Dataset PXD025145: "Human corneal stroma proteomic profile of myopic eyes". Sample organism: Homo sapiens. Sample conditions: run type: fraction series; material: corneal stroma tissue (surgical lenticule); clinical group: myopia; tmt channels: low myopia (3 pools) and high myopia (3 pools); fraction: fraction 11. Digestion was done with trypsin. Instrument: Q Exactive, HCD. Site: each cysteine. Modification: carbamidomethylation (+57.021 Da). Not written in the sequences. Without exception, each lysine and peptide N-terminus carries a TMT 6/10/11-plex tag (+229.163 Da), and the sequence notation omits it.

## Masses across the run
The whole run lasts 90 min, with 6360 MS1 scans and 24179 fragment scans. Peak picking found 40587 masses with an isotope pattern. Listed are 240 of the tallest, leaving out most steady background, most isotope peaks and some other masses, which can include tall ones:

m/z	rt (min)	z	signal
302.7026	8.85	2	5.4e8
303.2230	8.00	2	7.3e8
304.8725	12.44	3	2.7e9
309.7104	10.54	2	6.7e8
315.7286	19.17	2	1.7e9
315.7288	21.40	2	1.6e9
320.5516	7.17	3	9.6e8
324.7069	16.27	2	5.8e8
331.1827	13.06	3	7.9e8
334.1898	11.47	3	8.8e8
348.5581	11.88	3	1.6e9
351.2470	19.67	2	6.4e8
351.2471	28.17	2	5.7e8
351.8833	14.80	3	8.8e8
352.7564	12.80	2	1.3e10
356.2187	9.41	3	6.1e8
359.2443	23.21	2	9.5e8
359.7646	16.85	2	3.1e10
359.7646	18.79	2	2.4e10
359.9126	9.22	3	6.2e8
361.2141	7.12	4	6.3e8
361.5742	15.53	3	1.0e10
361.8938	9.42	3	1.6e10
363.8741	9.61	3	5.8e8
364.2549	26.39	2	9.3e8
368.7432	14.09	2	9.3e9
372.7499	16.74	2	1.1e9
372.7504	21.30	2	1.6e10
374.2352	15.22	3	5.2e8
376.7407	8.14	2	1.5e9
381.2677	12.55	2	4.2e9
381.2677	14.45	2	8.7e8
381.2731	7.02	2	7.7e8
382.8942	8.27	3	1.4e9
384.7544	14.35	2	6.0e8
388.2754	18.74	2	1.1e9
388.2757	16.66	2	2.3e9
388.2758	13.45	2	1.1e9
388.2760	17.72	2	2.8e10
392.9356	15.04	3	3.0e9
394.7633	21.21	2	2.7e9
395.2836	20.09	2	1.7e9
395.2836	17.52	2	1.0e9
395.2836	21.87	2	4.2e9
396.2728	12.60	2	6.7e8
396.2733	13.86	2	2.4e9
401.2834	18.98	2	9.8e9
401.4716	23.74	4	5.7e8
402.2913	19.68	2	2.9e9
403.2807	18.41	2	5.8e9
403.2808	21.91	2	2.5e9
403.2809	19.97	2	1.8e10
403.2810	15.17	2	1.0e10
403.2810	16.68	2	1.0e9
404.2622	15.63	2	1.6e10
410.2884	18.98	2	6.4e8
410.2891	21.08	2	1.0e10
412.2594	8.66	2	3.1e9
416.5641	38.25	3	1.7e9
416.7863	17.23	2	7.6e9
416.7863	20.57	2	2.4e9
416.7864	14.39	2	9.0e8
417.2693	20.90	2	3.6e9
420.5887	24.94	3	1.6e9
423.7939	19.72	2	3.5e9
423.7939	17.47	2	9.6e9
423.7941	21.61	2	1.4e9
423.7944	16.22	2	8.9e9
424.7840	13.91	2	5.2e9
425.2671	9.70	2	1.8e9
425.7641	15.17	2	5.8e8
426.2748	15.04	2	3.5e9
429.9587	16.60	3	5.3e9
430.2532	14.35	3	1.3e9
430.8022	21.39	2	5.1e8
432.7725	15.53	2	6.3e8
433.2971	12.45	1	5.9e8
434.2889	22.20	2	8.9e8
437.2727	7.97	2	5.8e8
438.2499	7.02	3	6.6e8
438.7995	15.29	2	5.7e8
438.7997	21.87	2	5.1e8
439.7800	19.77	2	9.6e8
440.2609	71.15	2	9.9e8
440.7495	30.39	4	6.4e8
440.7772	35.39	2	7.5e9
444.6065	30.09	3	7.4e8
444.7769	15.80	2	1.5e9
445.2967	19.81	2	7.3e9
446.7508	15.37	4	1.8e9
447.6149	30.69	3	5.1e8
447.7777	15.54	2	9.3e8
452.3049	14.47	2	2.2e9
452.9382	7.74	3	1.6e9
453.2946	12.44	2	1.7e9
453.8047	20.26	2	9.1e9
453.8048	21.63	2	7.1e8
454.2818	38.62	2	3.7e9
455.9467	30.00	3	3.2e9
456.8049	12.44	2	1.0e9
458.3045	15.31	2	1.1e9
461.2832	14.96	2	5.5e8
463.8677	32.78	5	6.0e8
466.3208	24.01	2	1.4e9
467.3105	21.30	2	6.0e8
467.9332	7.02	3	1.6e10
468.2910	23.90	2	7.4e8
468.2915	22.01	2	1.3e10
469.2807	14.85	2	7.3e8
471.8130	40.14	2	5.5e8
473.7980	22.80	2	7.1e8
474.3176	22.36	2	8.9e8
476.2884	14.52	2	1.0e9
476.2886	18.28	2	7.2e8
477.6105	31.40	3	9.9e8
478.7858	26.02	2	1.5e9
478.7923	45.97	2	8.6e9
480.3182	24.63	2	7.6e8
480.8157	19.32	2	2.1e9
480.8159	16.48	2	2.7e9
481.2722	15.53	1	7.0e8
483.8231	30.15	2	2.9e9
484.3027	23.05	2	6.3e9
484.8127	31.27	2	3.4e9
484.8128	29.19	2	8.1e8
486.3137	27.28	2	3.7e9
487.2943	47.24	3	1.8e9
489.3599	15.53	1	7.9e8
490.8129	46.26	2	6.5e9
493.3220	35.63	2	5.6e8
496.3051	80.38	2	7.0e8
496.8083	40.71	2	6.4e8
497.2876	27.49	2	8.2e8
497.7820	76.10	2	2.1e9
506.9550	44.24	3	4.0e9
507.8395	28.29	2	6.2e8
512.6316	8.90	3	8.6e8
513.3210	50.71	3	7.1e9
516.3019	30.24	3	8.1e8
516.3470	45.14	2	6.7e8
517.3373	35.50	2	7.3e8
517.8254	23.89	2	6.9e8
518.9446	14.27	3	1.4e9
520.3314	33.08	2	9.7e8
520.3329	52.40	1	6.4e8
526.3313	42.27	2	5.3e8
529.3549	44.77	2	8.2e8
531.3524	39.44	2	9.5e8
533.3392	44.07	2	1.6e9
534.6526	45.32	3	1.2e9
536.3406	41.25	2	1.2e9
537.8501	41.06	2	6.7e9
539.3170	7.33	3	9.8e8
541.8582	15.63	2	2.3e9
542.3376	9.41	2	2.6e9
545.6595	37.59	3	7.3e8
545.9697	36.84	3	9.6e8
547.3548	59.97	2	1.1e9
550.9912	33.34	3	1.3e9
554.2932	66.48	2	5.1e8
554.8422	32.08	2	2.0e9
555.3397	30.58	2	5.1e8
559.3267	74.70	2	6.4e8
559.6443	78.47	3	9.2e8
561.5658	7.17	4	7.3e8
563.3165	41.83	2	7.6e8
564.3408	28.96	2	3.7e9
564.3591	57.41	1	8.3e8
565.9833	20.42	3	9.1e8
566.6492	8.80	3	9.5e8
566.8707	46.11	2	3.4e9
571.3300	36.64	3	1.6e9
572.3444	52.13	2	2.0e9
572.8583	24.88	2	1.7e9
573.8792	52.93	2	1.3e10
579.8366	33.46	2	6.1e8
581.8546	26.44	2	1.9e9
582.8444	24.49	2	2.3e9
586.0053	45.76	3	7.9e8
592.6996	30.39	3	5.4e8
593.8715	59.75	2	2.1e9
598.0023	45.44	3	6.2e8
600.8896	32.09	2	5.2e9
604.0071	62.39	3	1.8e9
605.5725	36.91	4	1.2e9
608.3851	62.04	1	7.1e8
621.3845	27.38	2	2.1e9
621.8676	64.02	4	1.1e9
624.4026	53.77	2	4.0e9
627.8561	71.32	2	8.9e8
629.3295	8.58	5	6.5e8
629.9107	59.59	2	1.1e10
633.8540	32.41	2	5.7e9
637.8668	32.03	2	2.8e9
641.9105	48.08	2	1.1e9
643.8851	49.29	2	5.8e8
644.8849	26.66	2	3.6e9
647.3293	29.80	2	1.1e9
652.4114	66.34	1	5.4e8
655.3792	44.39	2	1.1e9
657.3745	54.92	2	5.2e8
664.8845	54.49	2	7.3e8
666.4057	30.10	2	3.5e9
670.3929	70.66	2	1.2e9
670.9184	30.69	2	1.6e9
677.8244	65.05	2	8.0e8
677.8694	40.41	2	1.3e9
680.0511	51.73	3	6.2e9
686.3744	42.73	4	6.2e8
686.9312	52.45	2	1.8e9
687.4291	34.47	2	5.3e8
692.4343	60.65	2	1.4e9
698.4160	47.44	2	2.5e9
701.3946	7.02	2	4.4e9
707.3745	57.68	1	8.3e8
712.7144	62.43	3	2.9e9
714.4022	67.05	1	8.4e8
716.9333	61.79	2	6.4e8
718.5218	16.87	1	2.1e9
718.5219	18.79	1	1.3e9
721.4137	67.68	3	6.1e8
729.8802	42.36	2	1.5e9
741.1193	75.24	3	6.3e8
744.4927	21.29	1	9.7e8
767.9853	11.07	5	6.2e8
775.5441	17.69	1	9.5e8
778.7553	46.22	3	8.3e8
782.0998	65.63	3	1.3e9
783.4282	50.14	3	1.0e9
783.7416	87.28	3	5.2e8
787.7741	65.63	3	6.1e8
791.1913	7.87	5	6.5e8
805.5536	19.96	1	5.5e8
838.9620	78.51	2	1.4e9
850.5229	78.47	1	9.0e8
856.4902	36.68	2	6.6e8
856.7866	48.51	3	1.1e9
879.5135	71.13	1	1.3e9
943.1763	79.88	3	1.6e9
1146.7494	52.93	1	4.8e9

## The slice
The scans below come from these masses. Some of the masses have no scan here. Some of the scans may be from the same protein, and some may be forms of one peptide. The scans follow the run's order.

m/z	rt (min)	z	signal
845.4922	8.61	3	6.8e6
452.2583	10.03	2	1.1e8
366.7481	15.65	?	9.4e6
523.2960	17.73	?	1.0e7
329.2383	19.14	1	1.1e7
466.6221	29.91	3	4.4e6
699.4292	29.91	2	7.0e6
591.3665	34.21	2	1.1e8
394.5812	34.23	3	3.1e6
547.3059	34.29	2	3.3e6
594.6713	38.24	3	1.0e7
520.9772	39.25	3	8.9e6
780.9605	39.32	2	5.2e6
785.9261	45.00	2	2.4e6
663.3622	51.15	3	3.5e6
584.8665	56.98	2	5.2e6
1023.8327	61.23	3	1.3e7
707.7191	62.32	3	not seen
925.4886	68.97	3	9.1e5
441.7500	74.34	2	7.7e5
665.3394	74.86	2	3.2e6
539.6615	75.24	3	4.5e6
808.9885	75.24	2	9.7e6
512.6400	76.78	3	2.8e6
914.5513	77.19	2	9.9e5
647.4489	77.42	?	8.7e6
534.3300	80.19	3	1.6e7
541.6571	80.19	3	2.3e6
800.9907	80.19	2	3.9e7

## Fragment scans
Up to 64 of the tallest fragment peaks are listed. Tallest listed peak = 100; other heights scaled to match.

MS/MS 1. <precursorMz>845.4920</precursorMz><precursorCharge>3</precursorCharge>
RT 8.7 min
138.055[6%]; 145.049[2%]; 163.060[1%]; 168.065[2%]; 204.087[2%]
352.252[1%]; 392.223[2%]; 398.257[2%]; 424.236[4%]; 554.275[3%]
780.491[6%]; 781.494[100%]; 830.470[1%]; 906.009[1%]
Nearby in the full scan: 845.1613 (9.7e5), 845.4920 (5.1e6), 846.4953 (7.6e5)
Top candidate: no confident match

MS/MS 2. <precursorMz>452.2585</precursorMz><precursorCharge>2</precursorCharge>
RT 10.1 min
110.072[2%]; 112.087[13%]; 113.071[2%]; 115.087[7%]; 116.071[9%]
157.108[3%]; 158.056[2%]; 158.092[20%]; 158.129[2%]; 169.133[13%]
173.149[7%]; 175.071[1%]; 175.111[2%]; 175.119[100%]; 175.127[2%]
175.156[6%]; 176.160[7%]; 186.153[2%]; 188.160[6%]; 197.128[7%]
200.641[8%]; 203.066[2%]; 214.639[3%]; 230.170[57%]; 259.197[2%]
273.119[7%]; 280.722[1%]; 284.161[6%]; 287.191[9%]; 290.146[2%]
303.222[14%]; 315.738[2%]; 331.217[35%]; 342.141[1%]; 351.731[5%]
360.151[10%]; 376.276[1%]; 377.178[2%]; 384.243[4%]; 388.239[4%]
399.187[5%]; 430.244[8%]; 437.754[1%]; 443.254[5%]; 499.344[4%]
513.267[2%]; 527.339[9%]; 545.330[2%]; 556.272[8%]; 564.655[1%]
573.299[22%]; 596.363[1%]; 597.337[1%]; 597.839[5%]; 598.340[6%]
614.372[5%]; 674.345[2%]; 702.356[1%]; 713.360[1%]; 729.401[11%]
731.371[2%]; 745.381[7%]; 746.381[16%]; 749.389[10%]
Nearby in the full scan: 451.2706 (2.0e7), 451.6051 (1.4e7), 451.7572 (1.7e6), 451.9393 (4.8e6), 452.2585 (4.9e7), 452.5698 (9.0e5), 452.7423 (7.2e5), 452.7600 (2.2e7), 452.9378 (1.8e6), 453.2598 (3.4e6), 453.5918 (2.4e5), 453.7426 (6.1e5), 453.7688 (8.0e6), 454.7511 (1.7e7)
Top candidate: no peptide assigned

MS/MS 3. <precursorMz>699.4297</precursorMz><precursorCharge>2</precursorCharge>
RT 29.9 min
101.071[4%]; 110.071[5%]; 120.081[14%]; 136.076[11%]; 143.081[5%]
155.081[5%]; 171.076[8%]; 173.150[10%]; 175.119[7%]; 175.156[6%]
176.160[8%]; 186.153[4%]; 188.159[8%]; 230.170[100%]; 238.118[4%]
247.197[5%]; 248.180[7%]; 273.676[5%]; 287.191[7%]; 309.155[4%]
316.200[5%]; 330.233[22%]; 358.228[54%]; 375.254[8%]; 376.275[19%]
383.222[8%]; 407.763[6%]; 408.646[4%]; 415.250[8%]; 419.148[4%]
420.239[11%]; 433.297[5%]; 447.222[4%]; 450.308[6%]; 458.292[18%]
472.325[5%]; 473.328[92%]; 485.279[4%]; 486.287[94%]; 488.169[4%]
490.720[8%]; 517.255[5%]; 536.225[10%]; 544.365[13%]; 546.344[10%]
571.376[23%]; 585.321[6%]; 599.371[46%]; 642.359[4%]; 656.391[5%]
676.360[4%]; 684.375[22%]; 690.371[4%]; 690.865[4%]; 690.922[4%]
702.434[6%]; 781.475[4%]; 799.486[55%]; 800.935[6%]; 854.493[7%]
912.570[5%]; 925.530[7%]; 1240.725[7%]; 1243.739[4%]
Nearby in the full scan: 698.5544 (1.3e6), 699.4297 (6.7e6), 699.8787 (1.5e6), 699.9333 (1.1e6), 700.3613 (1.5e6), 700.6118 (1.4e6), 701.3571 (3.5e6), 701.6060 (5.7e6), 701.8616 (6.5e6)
Top candidate: QQLPGTAPK (confidence 0.99)
From: Immunoglobulin lambda variable 1-40 (IGLV1-40, P01703) (or a close relative)
Peak assignments:
101.07 → imm Q
155.08 → internal-PG
230.17 → intact tag
330.23 → a1
358.23 → b1
376.28 → y1
458.29 → a2
473.33 → y2
486.29 → b2
544.37 → y3
571.38 → a3
599.37 → b3
690.92 → precursor-NH3++
702.43 → y5
781.48 → y6-H2O
799.49 → y6
854.49 → b6
912.57 → y7
925.53 → b7

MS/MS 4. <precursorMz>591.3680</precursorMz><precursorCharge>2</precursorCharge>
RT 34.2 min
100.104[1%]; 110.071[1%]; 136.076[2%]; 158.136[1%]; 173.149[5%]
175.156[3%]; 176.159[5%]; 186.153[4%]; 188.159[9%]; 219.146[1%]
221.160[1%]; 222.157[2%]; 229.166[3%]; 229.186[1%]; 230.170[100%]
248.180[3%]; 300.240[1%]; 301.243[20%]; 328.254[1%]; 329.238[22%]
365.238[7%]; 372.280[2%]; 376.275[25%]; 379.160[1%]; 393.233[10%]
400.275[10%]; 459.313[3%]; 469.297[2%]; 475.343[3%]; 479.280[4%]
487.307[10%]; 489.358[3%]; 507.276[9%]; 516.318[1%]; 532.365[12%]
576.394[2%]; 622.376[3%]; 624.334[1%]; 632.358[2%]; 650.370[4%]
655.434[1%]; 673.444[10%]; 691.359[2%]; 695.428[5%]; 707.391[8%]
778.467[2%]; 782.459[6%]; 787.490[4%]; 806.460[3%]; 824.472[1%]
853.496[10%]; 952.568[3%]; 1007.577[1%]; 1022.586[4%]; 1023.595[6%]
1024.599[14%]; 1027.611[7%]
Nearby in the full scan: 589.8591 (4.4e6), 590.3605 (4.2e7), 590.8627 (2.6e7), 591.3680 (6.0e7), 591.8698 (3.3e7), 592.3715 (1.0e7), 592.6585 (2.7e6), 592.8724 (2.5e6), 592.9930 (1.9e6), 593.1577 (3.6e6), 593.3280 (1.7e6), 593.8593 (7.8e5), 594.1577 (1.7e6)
Top candidate: VASYGVK (confidence 0.99)
From: Complement factor B (CFB, P00751)
Peak assignments:
136.08 → imm Y
230.17 → intact tag
301.24 → a1
329.24 → b1
372.28 → a2
376.28 → y1
379.16 → internal-ASYG
400.28 → b2
459.31 → a3
469.30 → b3-H2O
475.34 → y2
487.31 → b3
532.37 → y3
622.38 → a4
632.36 → b4-H2O
650.37 → b4
695.43 → y4
707.39 → b5
778.47 → a6
782.46 → y5
806.46 → b6
853.50 → y6

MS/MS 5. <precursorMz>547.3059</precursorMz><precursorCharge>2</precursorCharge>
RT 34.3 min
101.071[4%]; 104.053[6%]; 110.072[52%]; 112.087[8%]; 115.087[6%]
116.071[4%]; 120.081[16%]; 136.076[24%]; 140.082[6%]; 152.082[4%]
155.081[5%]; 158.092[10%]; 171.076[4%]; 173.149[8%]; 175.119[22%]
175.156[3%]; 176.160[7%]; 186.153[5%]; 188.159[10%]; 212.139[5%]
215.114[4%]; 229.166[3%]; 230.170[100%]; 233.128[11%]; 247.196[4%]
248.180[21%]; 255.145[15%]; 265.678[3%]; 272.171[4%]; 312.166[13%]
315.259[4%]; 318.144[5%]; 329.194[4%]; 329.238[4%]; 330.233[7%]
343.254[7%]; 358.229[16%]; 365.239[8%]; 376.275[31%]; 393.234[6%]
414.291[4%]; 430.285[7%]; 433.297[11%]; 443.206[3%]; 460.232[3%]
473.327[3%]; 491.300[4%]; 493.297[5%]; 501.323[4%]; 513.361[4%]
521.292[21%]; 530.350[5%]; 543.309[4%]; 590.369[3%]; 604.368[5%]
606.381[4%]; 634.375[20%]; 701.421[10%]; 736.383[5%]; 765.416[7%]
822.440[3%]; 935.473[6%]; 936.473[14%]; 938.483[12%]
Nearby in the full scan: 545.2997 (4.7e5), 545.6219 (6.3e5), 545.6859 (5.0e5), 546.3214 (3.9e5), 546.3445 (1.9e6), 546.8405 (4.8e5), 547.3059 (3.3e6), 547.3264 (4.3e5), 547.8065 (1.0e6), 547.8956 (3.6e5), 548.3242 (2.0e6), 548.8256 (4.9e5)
Top candidate: QYLMGPR (confidence 0.99)
From: Collagen alpha-1(XVII) chain (COL17A1, Q9UMD9)
Peak assignments:
101.07 → imm Q
104.05 → imm M
112.09 → imm R-NH3
136.08 → imm Y
158.09 → y1-NH3
175.12 → y1
230.17 → intact tag
255.15 → y2-NH3
272.17 → y2
312.17 → y3-NH3
329.19 → y3
330.23 → a1
358.23 → b1
443.21 → y4-NH3
460.23 → y4
493.30 → a2
521.29 → b2
606.38 → a3
634.38 → b3
736.38 → y6
765.42 → b4
822.44 → b5

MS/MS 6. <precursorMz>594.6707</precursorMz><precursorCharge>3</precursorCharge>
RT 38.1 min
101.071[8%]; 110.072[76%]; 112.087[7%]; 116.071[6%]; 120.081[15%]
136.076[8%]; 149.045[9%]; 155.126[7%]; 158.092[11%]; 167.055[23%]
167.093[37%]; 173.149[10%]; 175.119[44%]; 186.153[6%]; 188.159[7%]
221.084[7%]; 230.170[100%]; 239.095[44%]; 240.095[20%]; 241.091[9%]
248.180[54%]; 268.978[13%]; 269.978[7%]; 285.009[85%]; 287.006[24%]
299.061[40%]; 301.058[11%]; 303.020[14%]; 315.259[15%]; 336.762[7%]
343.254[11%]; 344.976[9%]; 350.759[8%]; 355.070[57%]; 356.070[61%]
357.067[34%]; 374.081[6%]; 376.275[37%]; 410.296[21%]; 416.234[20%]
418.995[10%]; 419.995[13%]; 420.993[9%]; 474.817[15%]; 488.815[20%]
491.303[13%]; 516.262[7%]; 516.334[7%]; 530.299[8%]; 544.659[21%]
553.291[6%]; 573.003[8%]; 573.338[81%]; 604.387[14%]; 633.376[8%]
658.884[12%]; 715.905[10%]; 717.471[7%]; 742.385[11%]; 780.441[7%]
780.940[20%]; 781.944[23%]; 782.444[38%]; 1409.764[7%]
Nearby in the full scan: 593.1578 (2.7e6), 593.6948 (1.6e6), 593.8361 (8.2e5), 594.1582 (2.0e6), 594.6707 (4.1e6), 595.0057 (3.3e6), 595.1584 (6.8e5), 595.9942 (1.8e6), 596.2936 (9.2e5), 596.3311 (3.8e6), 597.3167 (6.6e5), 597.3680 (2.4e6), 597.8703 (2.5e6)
Top candidate: IKFEM(+15.99)EQNLR (confidence 0.55); anything else (confidence 0.45)
From: Keratin, type I cytoskeletal 9 (KRT9, P35527) (or a close relative), a common contaminant, if the peptide is right
Peak assignments:
101.07 → imm Q
112.09 → imm R-NH3
120.08 → imm F
158.09 → y1-NH3
175.12 → y1
230.17 → intact tag
315.26 → a1
343.25 → b1
350.76 → b2++
488.82 → b4++
530.30 → y4
573.34 → precursor-CH4SO+++
742.39 → y6-CH4SO

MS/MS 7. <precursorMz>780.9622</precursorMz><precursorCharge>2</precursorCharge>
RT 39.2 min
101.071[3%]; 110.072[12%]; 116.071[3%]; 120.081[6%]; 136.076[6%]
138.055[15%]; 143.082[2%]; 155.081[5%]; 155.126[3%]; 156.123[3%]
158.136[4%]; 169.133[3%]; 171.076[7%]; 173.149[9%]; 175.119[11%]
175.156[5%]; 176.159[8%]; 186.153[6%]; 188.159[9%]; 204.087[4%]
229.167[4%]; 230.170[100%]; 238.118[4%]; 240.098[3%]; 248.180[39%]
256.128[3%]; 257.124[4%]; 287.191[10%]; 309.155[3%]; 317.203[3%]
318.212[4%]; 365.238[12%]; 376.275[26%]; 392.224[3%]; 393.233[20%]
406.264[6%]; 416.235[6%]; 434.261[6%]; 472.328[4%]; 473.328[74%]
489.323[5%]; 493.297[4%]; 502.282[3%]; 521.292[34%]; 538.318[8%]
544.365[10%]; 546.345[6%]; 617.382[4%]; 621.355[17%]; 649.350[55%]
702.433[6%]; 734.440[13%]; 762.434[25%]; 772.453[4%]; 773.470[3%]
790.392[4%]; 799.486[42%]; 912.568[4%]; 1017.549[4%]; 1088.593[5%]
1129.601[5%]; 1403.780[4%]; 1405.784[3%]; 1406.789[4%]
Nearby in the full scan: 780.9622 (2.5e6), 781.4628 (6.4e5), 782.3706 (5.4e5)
Against scan 3, this peptide measures about 163.07 Da heavier. Recurring here: that scan's y1, y2, y3, y5, y6 and y7. Shifted by that mass: that scan's b1 to 521.29 (b2 here), b2 to 649.35 (b3 here), b3 to 762.43 (b4 here), b6 to 1017.55 (b7 here), b7 to 1088.59 (b8 here).
Top candidate: YQQLPGTAPK (confidence 0.99)
From: Immunoglobulin lambda variable 1-40 (IGLV1-40, P01703) (or a close relative)
Peak assignments:
101.07 → imm Q
136.08 → imm Y
155.08 → internal-PG
230.17 → intact tag
238.12 → internal-PGT-H2O
256.13 → internal-PGT
257.12 → internal-QQ
365.24 → a1
376.28 → y1
393.23 → b1
473.33 → y2
493.30 → a2
521.29 → b2
544.37 → y3
621.36 → a3
649.35 → b3
702.43 → y5
734.44 → a4
762.43 → b4
772.45 → precursor-NH3++
799.49 → y6
912.57 → y7
1017.55 → b7
1088.59 → b8

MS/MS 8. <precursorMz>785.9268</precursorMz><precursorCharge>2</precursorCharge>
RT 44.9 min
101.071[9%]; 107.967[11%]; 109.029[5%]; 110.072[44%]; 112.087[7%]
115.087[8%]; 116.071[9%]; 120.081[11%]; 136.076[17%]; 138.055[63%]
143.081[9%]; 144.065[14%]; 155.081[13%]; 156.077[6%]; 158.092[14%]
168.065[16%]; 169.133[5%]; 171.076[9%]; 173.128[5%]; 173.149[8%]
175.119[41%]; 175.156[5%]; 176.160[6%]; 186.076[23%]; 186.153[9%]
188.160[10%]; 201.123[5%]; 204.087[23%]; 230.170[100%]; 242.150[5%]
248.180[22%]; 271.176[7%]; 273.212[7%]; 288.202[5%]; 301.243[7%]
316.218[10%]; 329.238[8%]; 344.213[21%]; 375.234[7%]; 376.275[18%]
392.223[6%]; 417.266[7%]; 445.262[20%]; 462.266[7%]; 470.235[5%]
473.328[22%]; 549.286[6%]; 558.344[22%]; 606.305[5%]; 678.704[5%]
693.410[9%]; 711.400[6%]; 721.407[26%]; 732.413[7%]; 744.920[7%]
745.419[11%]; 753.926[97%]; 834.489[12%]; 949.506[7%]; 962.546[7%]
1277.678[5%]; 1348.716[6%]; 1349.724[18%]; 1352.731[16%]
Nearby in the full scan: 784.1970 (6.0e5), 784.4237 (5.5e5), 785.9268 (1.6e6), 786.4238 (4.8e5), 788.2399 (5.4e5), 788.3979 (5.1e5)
Top candidate: NTLYLQM(+15.99)SSLR (confidence 0.99)
Peak assignments:
101.07 → imm Q
112.09 → imm R-NH3
136.08 → imm Y
158.09 → y1-NH3
175.12 → y1
230.17 → intact tag
271.18 → y2-NH3
288.20 → y2
316.22 → a1
344.21 → b1
375.23 → y3
417.27 → a2
445.26 → b2
462.27 → y4
558.34 → b3
693.41 → a4
721.41 → b4
753.93 → precursor-CH4SO++
834.49 → b5
949.51 → y8-CH4SO
962.55 → b6

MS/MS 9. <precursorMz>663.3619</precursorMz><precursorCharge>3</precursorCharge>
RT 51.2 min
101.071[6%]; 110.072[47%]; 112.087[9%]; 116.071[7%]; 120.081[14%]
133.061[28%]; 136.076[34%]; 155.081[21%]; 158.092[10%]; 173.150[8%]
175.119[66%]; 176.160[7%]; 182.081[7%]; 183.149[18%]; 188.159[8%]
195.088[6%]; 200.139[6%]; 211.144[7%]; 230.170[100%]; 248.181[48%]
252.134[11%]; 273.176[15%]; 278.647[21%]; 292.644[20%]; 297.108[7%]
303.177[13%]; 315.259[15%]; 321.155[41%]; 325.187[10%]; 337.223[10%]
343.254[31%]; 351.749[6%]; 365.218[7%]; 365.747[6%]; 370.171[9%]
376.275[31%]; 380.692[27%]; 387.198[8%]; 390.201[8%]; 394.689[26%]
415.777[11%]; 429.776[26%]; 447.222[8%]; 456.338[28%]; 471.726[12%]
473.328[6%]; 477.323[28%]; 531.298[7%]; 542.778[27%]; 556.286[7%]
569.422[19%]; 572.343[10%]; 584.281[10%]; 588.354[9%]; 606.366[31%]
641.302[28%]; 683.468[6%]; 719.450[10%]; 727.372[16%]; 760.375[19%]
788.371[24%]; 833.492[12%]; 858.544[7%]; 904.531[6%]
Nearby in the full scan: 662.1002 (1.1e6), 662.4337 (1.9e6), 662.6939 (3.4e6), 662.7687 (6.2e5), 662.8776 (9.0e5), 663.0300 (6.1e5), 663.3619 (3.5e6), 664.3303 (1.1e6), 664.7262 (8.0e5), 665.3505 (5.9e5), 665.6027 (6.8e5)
Top candidate: LLIYGN(+0.98)SNRPSGVPDR (confidence 0.75); anything else (confidence 0.25)
From: Immunoglobulin lambda variable 1-40 (IGLV1-40, P01703), if the peptide is right
Peak assignments:
112.09 → imm R-NH3
136.08 → imm Y
158.09 → y1-NH3
175.12 → y1
230.17 → intact tag
315.26 → a1
343.25 → b1
370.17 → y3-NH3
387.20 → y3
456.34 → b2
542.78 → y10++
569.42 → b3
727.37 → y7
904.53 → b6

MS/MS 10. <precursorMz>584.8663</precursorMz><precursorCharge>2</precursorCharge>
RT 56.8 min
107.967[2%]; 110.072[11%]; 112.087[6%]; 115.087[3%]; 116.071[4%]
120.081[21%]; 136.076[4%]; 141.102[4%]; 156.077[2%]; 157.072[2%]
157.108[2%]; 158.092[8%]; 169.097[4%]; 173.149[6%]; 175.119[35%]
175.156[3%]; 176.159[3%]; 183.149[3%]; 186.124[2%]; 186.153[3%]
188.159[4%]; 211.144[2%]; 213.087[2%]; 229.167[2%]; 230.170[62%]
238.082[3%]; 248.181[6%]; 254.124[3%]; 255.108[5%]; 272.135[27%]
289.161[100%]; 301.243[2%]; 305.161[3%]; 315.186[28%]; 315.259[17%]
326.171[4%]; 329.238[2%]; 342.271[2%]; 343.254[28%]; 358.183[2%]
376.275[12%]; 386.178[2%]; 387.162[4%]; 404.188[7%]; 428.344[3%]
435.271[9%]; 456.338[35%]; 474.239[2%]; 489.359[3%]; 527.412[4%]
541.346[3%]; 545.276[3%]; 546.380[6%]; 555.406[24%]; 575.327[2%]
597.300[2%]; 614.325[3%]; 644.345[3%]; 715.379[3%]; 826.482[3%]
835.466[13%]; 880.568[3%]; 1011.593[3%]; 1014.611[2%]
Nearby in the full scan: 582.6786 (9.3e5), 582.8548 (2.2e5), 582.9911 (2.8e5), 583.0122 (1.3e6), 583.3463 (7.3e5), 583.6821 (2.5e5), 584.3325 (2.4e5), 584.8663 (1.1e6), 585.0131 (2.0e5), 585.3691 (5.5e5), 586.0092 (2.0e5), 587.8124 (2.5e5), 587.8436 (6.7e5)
Top candidate: IIVPLN(+0.98)NR (confidence 0.99)
From: Immunoglobulin J chain (JCHAIN, P01591)
Peak assignments:
112.09 → imm R-NH3
157.11 → y1-H2O
158.09 → y1-NH3
175.12 → y1
183.15 → internal-PL-CO
211.14 → internal-PL
230.17 → intact tag
272.14 → y2-NH3
289.16 → y2
315.26 → a1
326.17 → internal-PLN(+0.98)
343.25 → b1
386.18 → y3-H2O
387.16 → y3-NH3
404.19 → y3
428.34 → a2
456.34 → b2
527.41 → a3
555.41 → b3
597.30 → y5-NH3
614.33 → y5
826.48 → y7
880.57 → b6

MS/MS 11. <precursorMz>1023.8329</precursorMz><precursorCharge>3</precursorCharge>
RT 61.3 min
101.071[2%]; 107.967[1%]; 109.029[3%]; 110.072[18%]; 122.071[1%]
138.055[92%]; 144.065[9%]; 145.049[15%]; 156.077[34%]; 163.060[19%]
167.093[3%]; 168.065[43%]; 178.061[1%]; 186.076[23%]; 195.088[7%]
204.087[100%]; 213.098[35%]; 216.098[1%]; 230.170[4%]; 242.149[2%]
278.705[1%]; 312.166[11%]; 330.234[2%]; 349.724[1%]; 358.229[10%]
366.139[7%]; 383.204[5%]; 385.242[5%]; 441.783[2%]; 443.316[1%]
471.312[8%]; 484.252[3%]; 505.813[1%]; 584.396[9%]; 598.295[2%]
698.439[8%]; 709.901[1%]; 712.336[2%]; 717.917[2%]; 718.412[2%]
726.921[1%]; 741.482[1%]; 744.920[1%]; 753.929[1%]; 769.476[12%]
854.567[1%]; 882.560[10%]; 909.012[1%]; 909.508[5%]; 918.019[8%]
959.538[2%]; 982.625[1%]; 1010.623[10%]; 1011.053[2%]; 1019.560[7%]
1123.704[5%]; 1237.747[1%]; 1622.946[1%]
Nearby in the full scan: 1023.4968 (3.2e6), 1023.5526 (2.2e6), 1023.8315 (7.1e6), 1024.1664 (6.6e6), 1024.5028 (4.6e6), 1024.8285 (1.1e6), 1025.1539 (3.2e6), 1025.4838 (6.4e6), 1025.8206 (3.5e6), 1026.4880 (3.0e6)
Top candidate: unassigned

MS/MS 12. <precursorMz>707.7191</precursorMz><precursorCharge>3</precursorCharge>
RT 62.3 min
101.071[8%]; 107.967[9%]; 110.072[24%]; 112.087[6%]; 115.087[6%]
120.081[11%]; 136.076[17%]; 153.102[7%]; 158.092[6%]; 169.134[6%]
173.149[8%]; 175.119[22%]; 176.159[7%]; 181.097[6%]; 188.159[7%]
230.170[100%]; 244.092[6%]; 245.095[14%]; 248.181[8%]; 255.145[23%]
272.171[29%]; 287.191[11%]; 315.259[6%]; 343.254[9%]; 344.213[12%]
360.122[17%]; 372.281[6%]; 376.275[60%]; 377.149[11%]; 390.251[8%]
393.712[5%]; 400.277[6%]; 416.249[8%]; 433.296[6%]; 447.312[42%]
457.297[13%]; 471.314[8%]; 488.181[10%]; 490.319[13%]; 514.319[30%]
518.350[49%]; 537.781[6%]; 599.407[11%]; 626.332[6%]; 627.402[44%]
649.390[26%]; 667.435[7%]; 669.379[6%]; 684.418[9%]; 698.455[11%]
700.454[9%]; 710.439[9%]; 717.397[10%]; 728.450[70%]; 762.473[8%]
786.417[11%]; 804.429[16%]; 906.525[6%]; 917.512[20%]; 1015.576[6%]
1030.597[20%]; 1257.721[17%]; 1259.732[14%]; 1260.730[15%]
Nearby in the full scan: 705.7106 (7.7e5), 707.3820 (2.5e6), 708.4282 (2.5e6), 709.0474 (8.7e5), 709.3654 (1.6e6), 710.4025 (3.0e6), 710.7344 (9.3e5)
Top candidate: NLGLTPM(+15.99)DQGSLMAAK (confidence 0.99)
From: Metalloreductase STEAP4 (STEAP4, Q687X5)
Peak assignments:
101.07 → imm Q
230.17 → intact tag
344.21 → b1
360.12 → internal-PM(+15.99)D
376.28 → y1
416.25 → y6-H2O++
447.31 → y2
457.30 → b2
488.18 → internal-PM(+15.99)DQ
514.32 → b3
518.35 → y3
599.41 → a4
627.40 → b4
649.39 → y4
700.45 → a5
710.44 → b5-H2O
728.45 → b5
762.47 → y5
906.53 → y7

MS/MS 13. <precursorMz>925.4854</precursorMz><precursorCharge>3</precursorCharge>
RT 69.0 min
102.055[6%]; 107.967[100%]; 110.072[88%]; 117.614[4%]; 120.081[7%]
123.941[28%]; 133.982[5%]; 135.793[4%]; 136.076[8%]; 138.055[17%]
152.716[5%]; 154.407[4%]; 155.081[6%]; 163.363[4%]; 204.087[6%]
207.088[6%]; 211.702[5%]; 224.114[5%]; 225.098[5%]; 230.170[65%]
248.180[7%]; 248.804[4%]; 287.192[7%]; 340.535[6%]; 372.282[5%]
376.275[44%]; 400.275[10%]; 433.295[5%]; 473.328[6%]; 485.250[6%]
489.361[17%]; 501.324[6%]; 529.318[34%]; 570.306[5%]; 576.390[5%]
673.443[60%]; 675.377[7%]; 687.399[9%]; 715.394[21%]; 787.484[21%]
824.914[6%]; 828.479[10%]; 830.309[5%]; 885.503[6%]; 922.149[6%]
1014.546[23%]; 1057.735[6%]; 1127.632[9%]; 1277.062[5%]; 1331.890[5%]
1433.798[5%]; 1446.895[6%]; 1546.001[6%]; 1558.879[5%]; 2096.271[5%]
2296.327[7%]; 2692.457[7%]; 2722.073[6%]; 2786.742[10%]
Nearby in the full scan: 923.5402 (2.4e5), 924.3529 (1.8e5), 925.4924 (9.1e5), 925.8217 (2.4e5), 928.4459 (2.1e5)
Top candidate: GLEWIGEINHSGSTNYNPSLK (confidence 0.99)
From: Immunoglobulin heavy variable 4-34 (IGHV4-34, P06331)
Peak assignments:
102.06 → imm E
110.07 → imm H
136.08 → imm Y
207.09 → internal-HS-H2O
225.10 → internal-HS
230.17 → intact tag
287.19 → b1
372.28 → a2
376.28 → y1
400.28 → b2
489.36 → y2
501.32 → a3
529.32 → b3
576.39 → y3
673.44 → y4
687.40 → a4
715.39 → b4
787.48 → y5
828.48 → b5
885.50 → b6
1014.55 → b7
1127.63 → b8

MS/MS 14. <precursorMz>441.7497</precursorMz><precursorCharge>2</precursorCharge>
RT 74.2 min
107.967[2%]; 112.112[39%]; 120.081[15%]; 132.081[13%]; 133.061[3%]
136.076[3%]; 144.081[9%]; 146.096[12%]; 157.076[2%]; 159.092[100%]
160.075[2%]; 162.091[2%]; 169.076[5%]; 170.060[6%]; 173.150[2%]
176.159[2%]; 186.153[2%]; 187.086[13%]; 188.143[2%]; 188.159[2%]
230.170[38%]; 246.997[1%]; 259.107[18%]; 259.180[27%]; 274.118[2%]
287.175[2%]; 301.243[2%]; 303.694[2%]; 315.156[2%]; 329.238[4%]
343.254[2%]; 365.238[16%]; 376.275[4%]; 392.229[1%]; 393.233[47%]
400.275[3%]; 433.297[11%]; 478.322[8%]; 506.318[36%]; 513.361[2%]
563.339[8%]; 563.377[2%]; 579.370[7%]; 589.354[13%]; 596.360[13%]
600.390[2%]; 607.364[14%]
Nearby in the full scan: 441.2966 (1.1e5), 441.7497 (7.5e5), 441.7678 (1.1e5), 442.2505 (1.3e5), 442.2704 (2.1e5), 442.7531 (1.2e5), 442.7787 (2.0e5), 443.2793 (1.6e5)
Top candidate: not identified

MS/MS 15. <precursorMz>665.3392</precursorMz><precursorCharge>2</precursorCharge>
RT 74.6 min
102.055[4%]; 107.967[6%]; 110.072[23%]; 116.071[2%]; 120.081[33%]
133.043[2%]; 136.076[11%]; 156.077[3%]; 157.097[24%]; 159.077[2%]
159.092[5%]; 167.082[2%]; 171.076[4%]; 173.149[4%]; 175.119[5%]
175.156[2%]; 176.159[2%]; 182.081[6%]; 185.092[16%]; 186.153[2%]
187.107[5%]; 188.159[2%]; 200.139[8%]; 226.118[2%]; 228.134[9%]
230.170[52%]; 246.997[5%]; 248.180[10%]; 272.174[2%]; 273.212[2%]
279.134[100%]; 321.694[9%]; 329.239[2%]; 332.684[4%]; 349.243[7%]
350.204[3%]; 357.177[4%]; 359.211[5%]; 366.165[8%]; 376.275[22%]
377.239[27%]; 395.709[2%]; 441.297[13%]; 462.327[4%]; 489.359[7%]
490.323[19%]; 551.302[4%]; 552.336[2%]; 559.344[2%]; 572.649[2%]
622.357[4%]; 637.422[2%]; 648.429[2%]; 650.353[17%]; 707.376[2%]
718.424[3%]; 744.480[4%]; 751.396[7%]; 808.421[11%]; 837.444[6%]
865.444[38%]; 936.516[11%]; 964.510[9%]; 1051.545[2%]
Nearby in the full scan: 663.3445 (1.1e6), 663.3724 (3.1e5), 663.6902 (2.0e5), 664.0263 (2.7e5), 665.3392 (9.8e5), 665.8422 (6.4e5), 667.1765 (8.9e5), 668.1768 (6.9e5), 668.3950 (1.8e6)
Top candidate: FLCTGGVSPY (confidence 0.99)
From: Complement factor B (CFB, P00751)
Peak assignments:
120.08 → imm F
133.04 → imm C(cam)
136.08 → imm Y
157.10 → internal-GV
159.08 → internal-TG
167.08 → internal-SP-H2O
182.08 → y1
185.09 → internal-SP
187.11 → internal-VS
230.17 → intact tag
279.13 → y2
349.24 → a1
366.17 → y3
377.24 → b1
462.33 → a2
490.32 → b2
622.36 → a3
650.35 → b3
751.40 → b4
808.42 → b5
837.44 → a6
865.44 → b6
936.52 → a7
964.51 → b7
1051.55 → b8

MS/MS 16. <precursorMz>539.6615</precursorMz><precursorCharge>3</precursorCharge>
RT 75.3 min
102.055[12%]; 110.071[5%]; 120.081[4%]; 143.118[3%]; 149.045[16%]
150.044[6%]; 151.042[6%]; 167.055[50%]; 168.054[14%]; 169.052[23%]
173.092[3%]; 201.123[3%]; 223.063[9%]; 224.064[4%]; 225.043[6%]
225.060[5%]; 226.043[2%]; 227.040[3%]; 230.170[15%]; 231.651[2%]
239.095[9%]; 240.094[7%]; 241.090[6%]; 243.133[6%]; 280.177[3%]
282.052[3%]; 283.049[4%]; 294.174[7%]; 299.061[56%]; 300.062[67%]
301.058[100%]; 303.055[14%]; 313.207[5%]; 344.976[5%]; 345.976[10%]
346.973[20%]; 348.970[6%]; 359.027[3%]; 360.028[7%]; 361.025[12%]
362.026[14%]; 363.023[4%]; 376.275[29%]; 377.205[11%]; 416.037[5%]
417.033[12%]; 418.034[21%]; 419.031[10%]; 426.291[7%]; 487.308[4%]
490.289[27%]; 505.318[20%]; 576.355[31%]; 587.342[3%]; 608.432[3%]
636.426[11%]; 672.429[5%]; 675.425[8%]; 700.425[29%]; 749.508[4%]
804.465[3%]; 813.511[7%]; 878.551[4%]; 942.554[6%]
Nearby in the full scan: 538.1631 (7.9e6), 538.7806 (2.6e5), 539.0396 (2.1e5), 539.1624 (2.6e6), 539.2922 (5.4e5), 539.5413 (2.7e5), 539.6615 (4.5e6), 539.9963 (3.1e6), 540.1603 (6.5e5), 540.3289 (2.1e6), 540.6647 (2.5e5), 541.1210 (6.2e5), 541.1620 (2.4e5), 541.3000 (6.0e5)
Top candidate: M(+15.99)LPLLEVAEK (confidence 0.99)
From: Olfactomedin-like protein 3 (OLFML3, Q9NRN5)
Peak assignments:
102.06 → imm E
230.17 → intact tag
376.28 → y1
377.21 → b1
426.29 → b2-CH4SO
487.31 → y2-H2O
490.29 → b2
505.32 → y2
576.36 → y3
587.34 → b3
636.43 → b4-CH4SO
672.43 → a4
675.43 → y4
700.43 → b4
749.51 → b5-CH4SO
804.47 → y5
813.51 → b5
878.55 → b6-CH4SO
942.55 → b6

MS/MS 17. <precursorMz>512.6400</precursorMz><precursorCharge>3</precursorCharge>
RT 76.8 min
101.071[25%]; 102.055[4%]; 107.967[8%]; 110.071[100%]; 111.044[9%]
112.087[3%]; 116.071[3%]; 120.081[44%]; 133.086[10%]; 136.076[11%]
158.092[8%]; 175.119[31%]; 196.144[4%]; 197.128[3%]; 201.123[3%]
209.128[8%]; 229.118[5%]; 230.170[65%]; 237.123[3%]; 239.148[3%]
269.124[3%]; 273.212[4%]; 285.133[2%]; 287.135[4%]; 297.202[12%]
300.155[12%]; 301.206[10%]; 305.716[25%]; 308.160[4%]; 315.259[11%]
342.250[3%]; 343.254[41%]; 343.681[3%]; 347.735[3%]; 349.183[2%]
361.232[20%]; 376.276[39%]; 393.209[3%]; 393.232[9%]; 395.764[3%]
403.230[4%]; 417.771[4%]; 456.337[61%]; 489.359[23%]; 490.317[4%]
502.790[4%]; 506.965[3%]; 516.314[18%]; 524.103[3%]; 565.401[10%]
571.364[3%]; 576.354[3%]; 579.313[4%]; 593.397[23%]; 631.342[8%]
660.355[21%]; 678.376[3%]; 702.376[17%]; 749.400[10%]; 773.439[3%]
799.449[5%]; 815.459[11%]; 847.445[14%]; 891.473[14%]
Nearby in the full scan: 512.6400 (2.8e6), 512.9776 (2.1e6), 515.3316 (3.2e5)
Top candidate: LLHQLADLVER (confidence 0.99)
From: Retinaldehyde dehydrogenase 3 (ALDH1A3, P47895)
Peak assignments:
101.07 → imm Q
102.06 → imm E
110.07 → imm H
112.09 → imm R-NH3
158.09 → y1-NH3
175.12 → y1
201.12 → internal-DL-CO
229.12 → internal-DL
230.17 → intact tag
287.14 → y2-NH3
297.20 → b3++
300.16 → internal-LAD
315.26 → a1
343.25 → b1
361.23 → b4++
403.23 → y3
417.77 → b5++
456.34 → b2
506.97 → precursor-NH3+++
516.31 → y4
565.40 → a3
593.40 → b3
631.34 → y5
702.38 → y6
815.46 → y7

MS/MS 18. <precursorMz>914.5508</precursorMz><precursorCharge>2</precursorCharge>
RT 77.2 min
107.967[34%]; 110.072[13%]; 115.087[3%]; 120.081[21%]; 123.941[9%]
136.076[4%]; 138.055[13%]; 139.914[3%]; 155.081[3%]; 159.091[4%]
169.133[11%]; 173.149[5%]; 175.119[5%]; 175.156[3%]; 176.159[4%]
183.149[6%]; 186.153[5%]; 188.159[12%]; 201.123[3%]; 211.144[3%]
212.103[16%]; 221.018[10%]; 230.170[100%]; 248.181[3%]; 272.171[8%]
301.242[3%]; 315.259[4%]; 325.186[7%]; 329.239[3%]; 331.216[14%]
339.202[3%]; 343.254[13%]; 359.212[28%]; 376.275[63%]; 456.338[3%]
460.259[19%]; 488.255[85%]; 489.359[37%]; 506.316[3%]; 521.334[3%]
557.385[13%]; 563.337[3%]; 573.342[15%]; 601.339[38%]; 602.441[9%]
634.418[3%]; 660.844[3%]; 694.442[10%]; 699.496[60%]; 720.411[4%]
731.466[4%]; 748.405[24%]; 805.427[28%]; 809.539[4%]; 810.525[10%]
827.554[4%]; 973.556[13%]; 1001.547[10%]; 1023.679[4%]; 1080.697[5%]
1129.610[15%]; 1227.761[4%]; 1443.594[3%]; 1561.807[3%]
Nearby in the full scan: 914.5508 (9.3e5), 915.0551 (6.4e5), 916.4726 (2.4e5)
Top candidate: EEIFGPVQPILK (confidence 0.99)
From: Retinaldehyde dehydrogenase 3 (ALDH1A3, P47895)
Peak assignments:
120.08 → imm F
155.08 → internal-GP
183.15 → internal-PI-CO
211.14 → internal-PI
230.17 → intact tag
325.19 → internal-PVQ
331.22 → a1
339.20 → internal-QPI
359.21 → b1
376.28 → y1
460.26 → a2
488.26 → b2
489.36 → y2
573.34 → a3
601.34 → b3
602.44 → y3
699.50 → y4
720.41 → a4
748.41 → b4
805.43 → b5
810.53 → y5-NH3
827.55 → y5
973.56 → a7
1001.55 → b7
1023.68 → y7
1080.70 → y8
1129.61 → b8
1227.76 → y9

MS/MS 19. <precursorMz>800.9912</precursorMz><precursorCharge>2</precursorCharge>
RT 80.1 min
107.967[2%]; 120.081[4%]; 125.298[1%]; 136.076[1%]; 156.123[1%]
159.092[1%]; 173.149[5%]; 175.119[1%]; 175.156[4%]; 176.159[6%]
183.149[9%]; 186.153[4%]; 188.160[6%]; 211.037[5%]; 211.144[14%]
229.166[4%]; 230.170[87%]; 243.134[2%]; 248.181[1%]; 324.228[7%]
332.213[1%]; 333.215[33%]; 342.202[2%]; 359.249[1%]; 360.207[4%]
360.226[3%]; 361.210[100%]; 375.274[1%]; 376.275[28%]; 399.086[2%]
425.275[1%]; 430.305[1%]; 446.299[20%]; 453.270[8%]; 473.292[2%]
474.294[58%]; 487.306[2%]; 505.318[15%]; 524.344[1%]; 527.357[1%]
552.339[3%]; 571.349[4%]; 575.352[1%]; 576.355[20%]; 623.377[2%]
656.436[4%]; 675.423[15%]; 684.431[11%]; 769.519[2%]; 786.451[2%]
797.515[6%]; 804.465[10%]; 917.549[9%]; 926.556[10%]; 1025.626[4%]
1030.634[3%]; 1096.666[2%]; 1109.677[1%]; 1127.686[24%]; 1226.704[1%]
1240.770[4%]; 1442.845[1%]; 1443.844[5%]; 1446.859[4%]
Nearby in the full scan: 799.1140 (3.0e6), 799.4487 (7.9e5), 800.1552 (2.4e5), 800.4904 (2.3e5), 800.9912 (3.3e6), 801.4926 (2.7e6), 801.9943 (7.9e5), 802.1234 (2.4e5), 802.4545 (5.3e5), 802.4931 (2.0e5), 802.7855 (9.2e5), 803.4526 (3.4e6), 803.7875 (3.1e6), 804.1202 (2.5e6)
Against scan 16, the neutral mass is about 15.99 Da lighter. The peaks in common include scan 16's y1, y2, y3, y4 and y5. Shifted by that mass: that scan's b1 to 361.21, b2 to 474.29, b3 to 571.35, b4 to 684.43, b5 to 797.52.
Top candidate: MLPLLEVAEK (confidence 0.99)
From: Olfactomedin-like protein 3 (OLFML3, Q9NRN5)
Peak assignments:
183.15 → internal-LP-CO
211.14 → internal-LP
230.17 → intact tag
243.13 → internal-LE
324.23 → internal-LPL
333.22 → a1
342.20 → internal-LEV
359.25 → y1-NH3
361.21 → b1
376.28 → y1
446.30 → a2
453.27 → internal-PLLE
474.29 → b2
487.31 → y2-H2O
505.32 → y2
552.34 → internal-PLLEV
571.35 → b3
576.36 → y3
623.38 → internal-PLLEVA
656.44 → a4
675.42 → y4
684.43 → b4
769.52 → a5
786.45 → y5-H2O
797.52 → b5
804.47 → y5
917.55 → y6
926.56 → b6
1025.63 → b7
1030.63 → y7
1096.67 → b8
1109.68 → y8-H2O
1127.69 → y8
1240.77 → y9

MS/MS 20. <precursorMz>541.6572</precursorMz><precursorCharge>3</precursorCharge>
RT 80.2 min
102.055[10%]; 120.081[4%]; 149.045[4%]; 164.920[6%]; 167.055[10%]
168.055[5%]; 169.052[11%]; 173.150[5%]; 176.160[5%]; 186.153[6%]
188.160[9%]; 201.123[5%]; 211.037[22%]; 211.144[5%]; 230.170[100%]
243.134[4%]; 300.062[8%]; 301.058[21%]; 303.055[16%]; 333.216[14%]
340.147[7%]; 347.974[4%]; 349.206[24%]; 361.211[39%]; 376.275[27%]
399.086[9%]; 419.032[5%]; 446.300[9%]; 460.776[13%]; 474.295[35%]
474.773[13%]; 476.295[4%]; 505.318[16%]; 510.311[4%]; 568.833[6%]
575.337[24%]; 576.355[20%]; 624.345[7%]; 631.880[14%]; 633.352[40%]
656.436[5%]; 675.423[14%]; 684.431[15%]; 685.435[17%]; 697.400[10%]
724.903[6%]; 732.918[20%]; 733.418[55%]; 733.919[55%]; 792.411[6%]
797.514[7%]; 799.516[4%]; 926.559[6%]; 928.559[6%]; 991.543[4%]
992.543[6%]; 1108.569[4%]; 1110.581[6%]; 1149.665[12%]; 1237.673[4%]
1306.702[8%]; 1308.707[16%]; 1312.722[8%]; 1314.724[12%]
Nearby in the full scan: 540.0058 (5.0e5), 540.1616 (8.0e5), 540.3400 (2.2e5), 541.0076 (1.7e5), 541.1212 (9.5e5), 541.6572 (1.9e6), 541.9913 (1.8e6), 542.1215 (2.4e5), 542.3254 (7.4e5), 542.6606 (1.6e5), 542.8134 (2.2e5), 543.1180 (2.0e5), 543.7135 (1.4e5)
Top candidate: no confident match

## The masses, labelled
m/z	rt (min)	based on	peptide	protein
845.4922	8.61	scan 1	not assigned	-
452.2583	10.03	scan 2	not assigned	-
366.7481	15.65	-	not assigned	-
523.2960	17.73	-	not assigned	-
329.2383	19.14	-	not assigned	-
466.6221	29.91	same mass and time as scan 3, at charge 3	QQLPGTAPK	IGLV1-40 (or a close relative)
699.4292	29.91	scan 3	QQLPGTAPK	IGLV1-40 (or a close relative)
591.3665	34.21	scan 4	VASYGVK	CFB
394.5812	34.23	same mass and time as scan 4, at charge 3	VASYGVK	CFB
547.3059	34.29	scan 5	QYLMGPR	COL17A1
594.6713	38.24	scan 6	IKFEM(+15.99)EQNLR (uncertain)	KRT9 (or a close relative), a contaminant, if the peptide is right
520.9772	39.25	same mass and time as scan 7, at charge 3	YQQLPGTAPK	IGLV1-40 (or a close relative)
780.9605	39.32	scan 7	YQQLPGTAPK	IGLV1-40 (or a close relative)
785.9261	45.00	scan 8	NTLYLQM(+15.99)SSLR	-
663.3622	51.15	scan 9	LLIYGN(+0.98)SNRPSGVPDR (uncertain)	IGLV1-40, if the peptide is right
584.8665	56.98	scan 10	IIVPLN(+0.98)NR	JCHAIN
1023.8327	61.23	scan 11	not assigned	-
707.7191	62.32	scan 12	NLGLTPM(+15.99)DQGSLMAAK	STEAP4
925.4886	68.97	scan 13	GLEWIGEINHSGSTNYNPSLK	IGHV4-34
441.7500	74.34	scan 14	not assigned	-
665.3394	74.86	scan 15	FLCTGGVSPY	CFB
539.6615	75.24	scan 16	M(+15.99)LPLLEVAEK	OLFML3
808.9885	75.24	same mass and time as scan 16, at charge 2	M(+15.99)LPLLEVAEK	OLFML3
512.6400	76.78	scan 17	LLHQLADLVER	ALDH1A3
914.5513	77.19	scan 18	EEIFGPVQPILK	ALDH1A3
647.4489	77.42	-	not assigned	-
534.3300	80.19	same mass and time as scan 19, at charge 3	MLPLLEVAEK	OLFML3
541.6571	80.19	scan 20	not assigned	-
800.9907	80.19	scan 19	MLPLLEVAEK	OLFML3

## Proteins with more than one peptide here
- Scans 3 and 7: 2 peptides of Immunoglobulin lambda variable 1-40 (IGLV1-40, P01703). These scans cover residues 57-66 of its 118 residues. Each could also come from a close relative. Scan 9 may belong here too.
- Scans 4 and 15: 2 peptides of Complement factor B (CFB, P00751). These scans cover residues 300-306 and 680-689 of its 764 residues.
- Scans 17 and 18: 2 peptides of Retinaldehyde dehydrogenase 3 (ALDH1A3, P47895). These scans cover residues 99-109 and 410-421 of its 512 residues.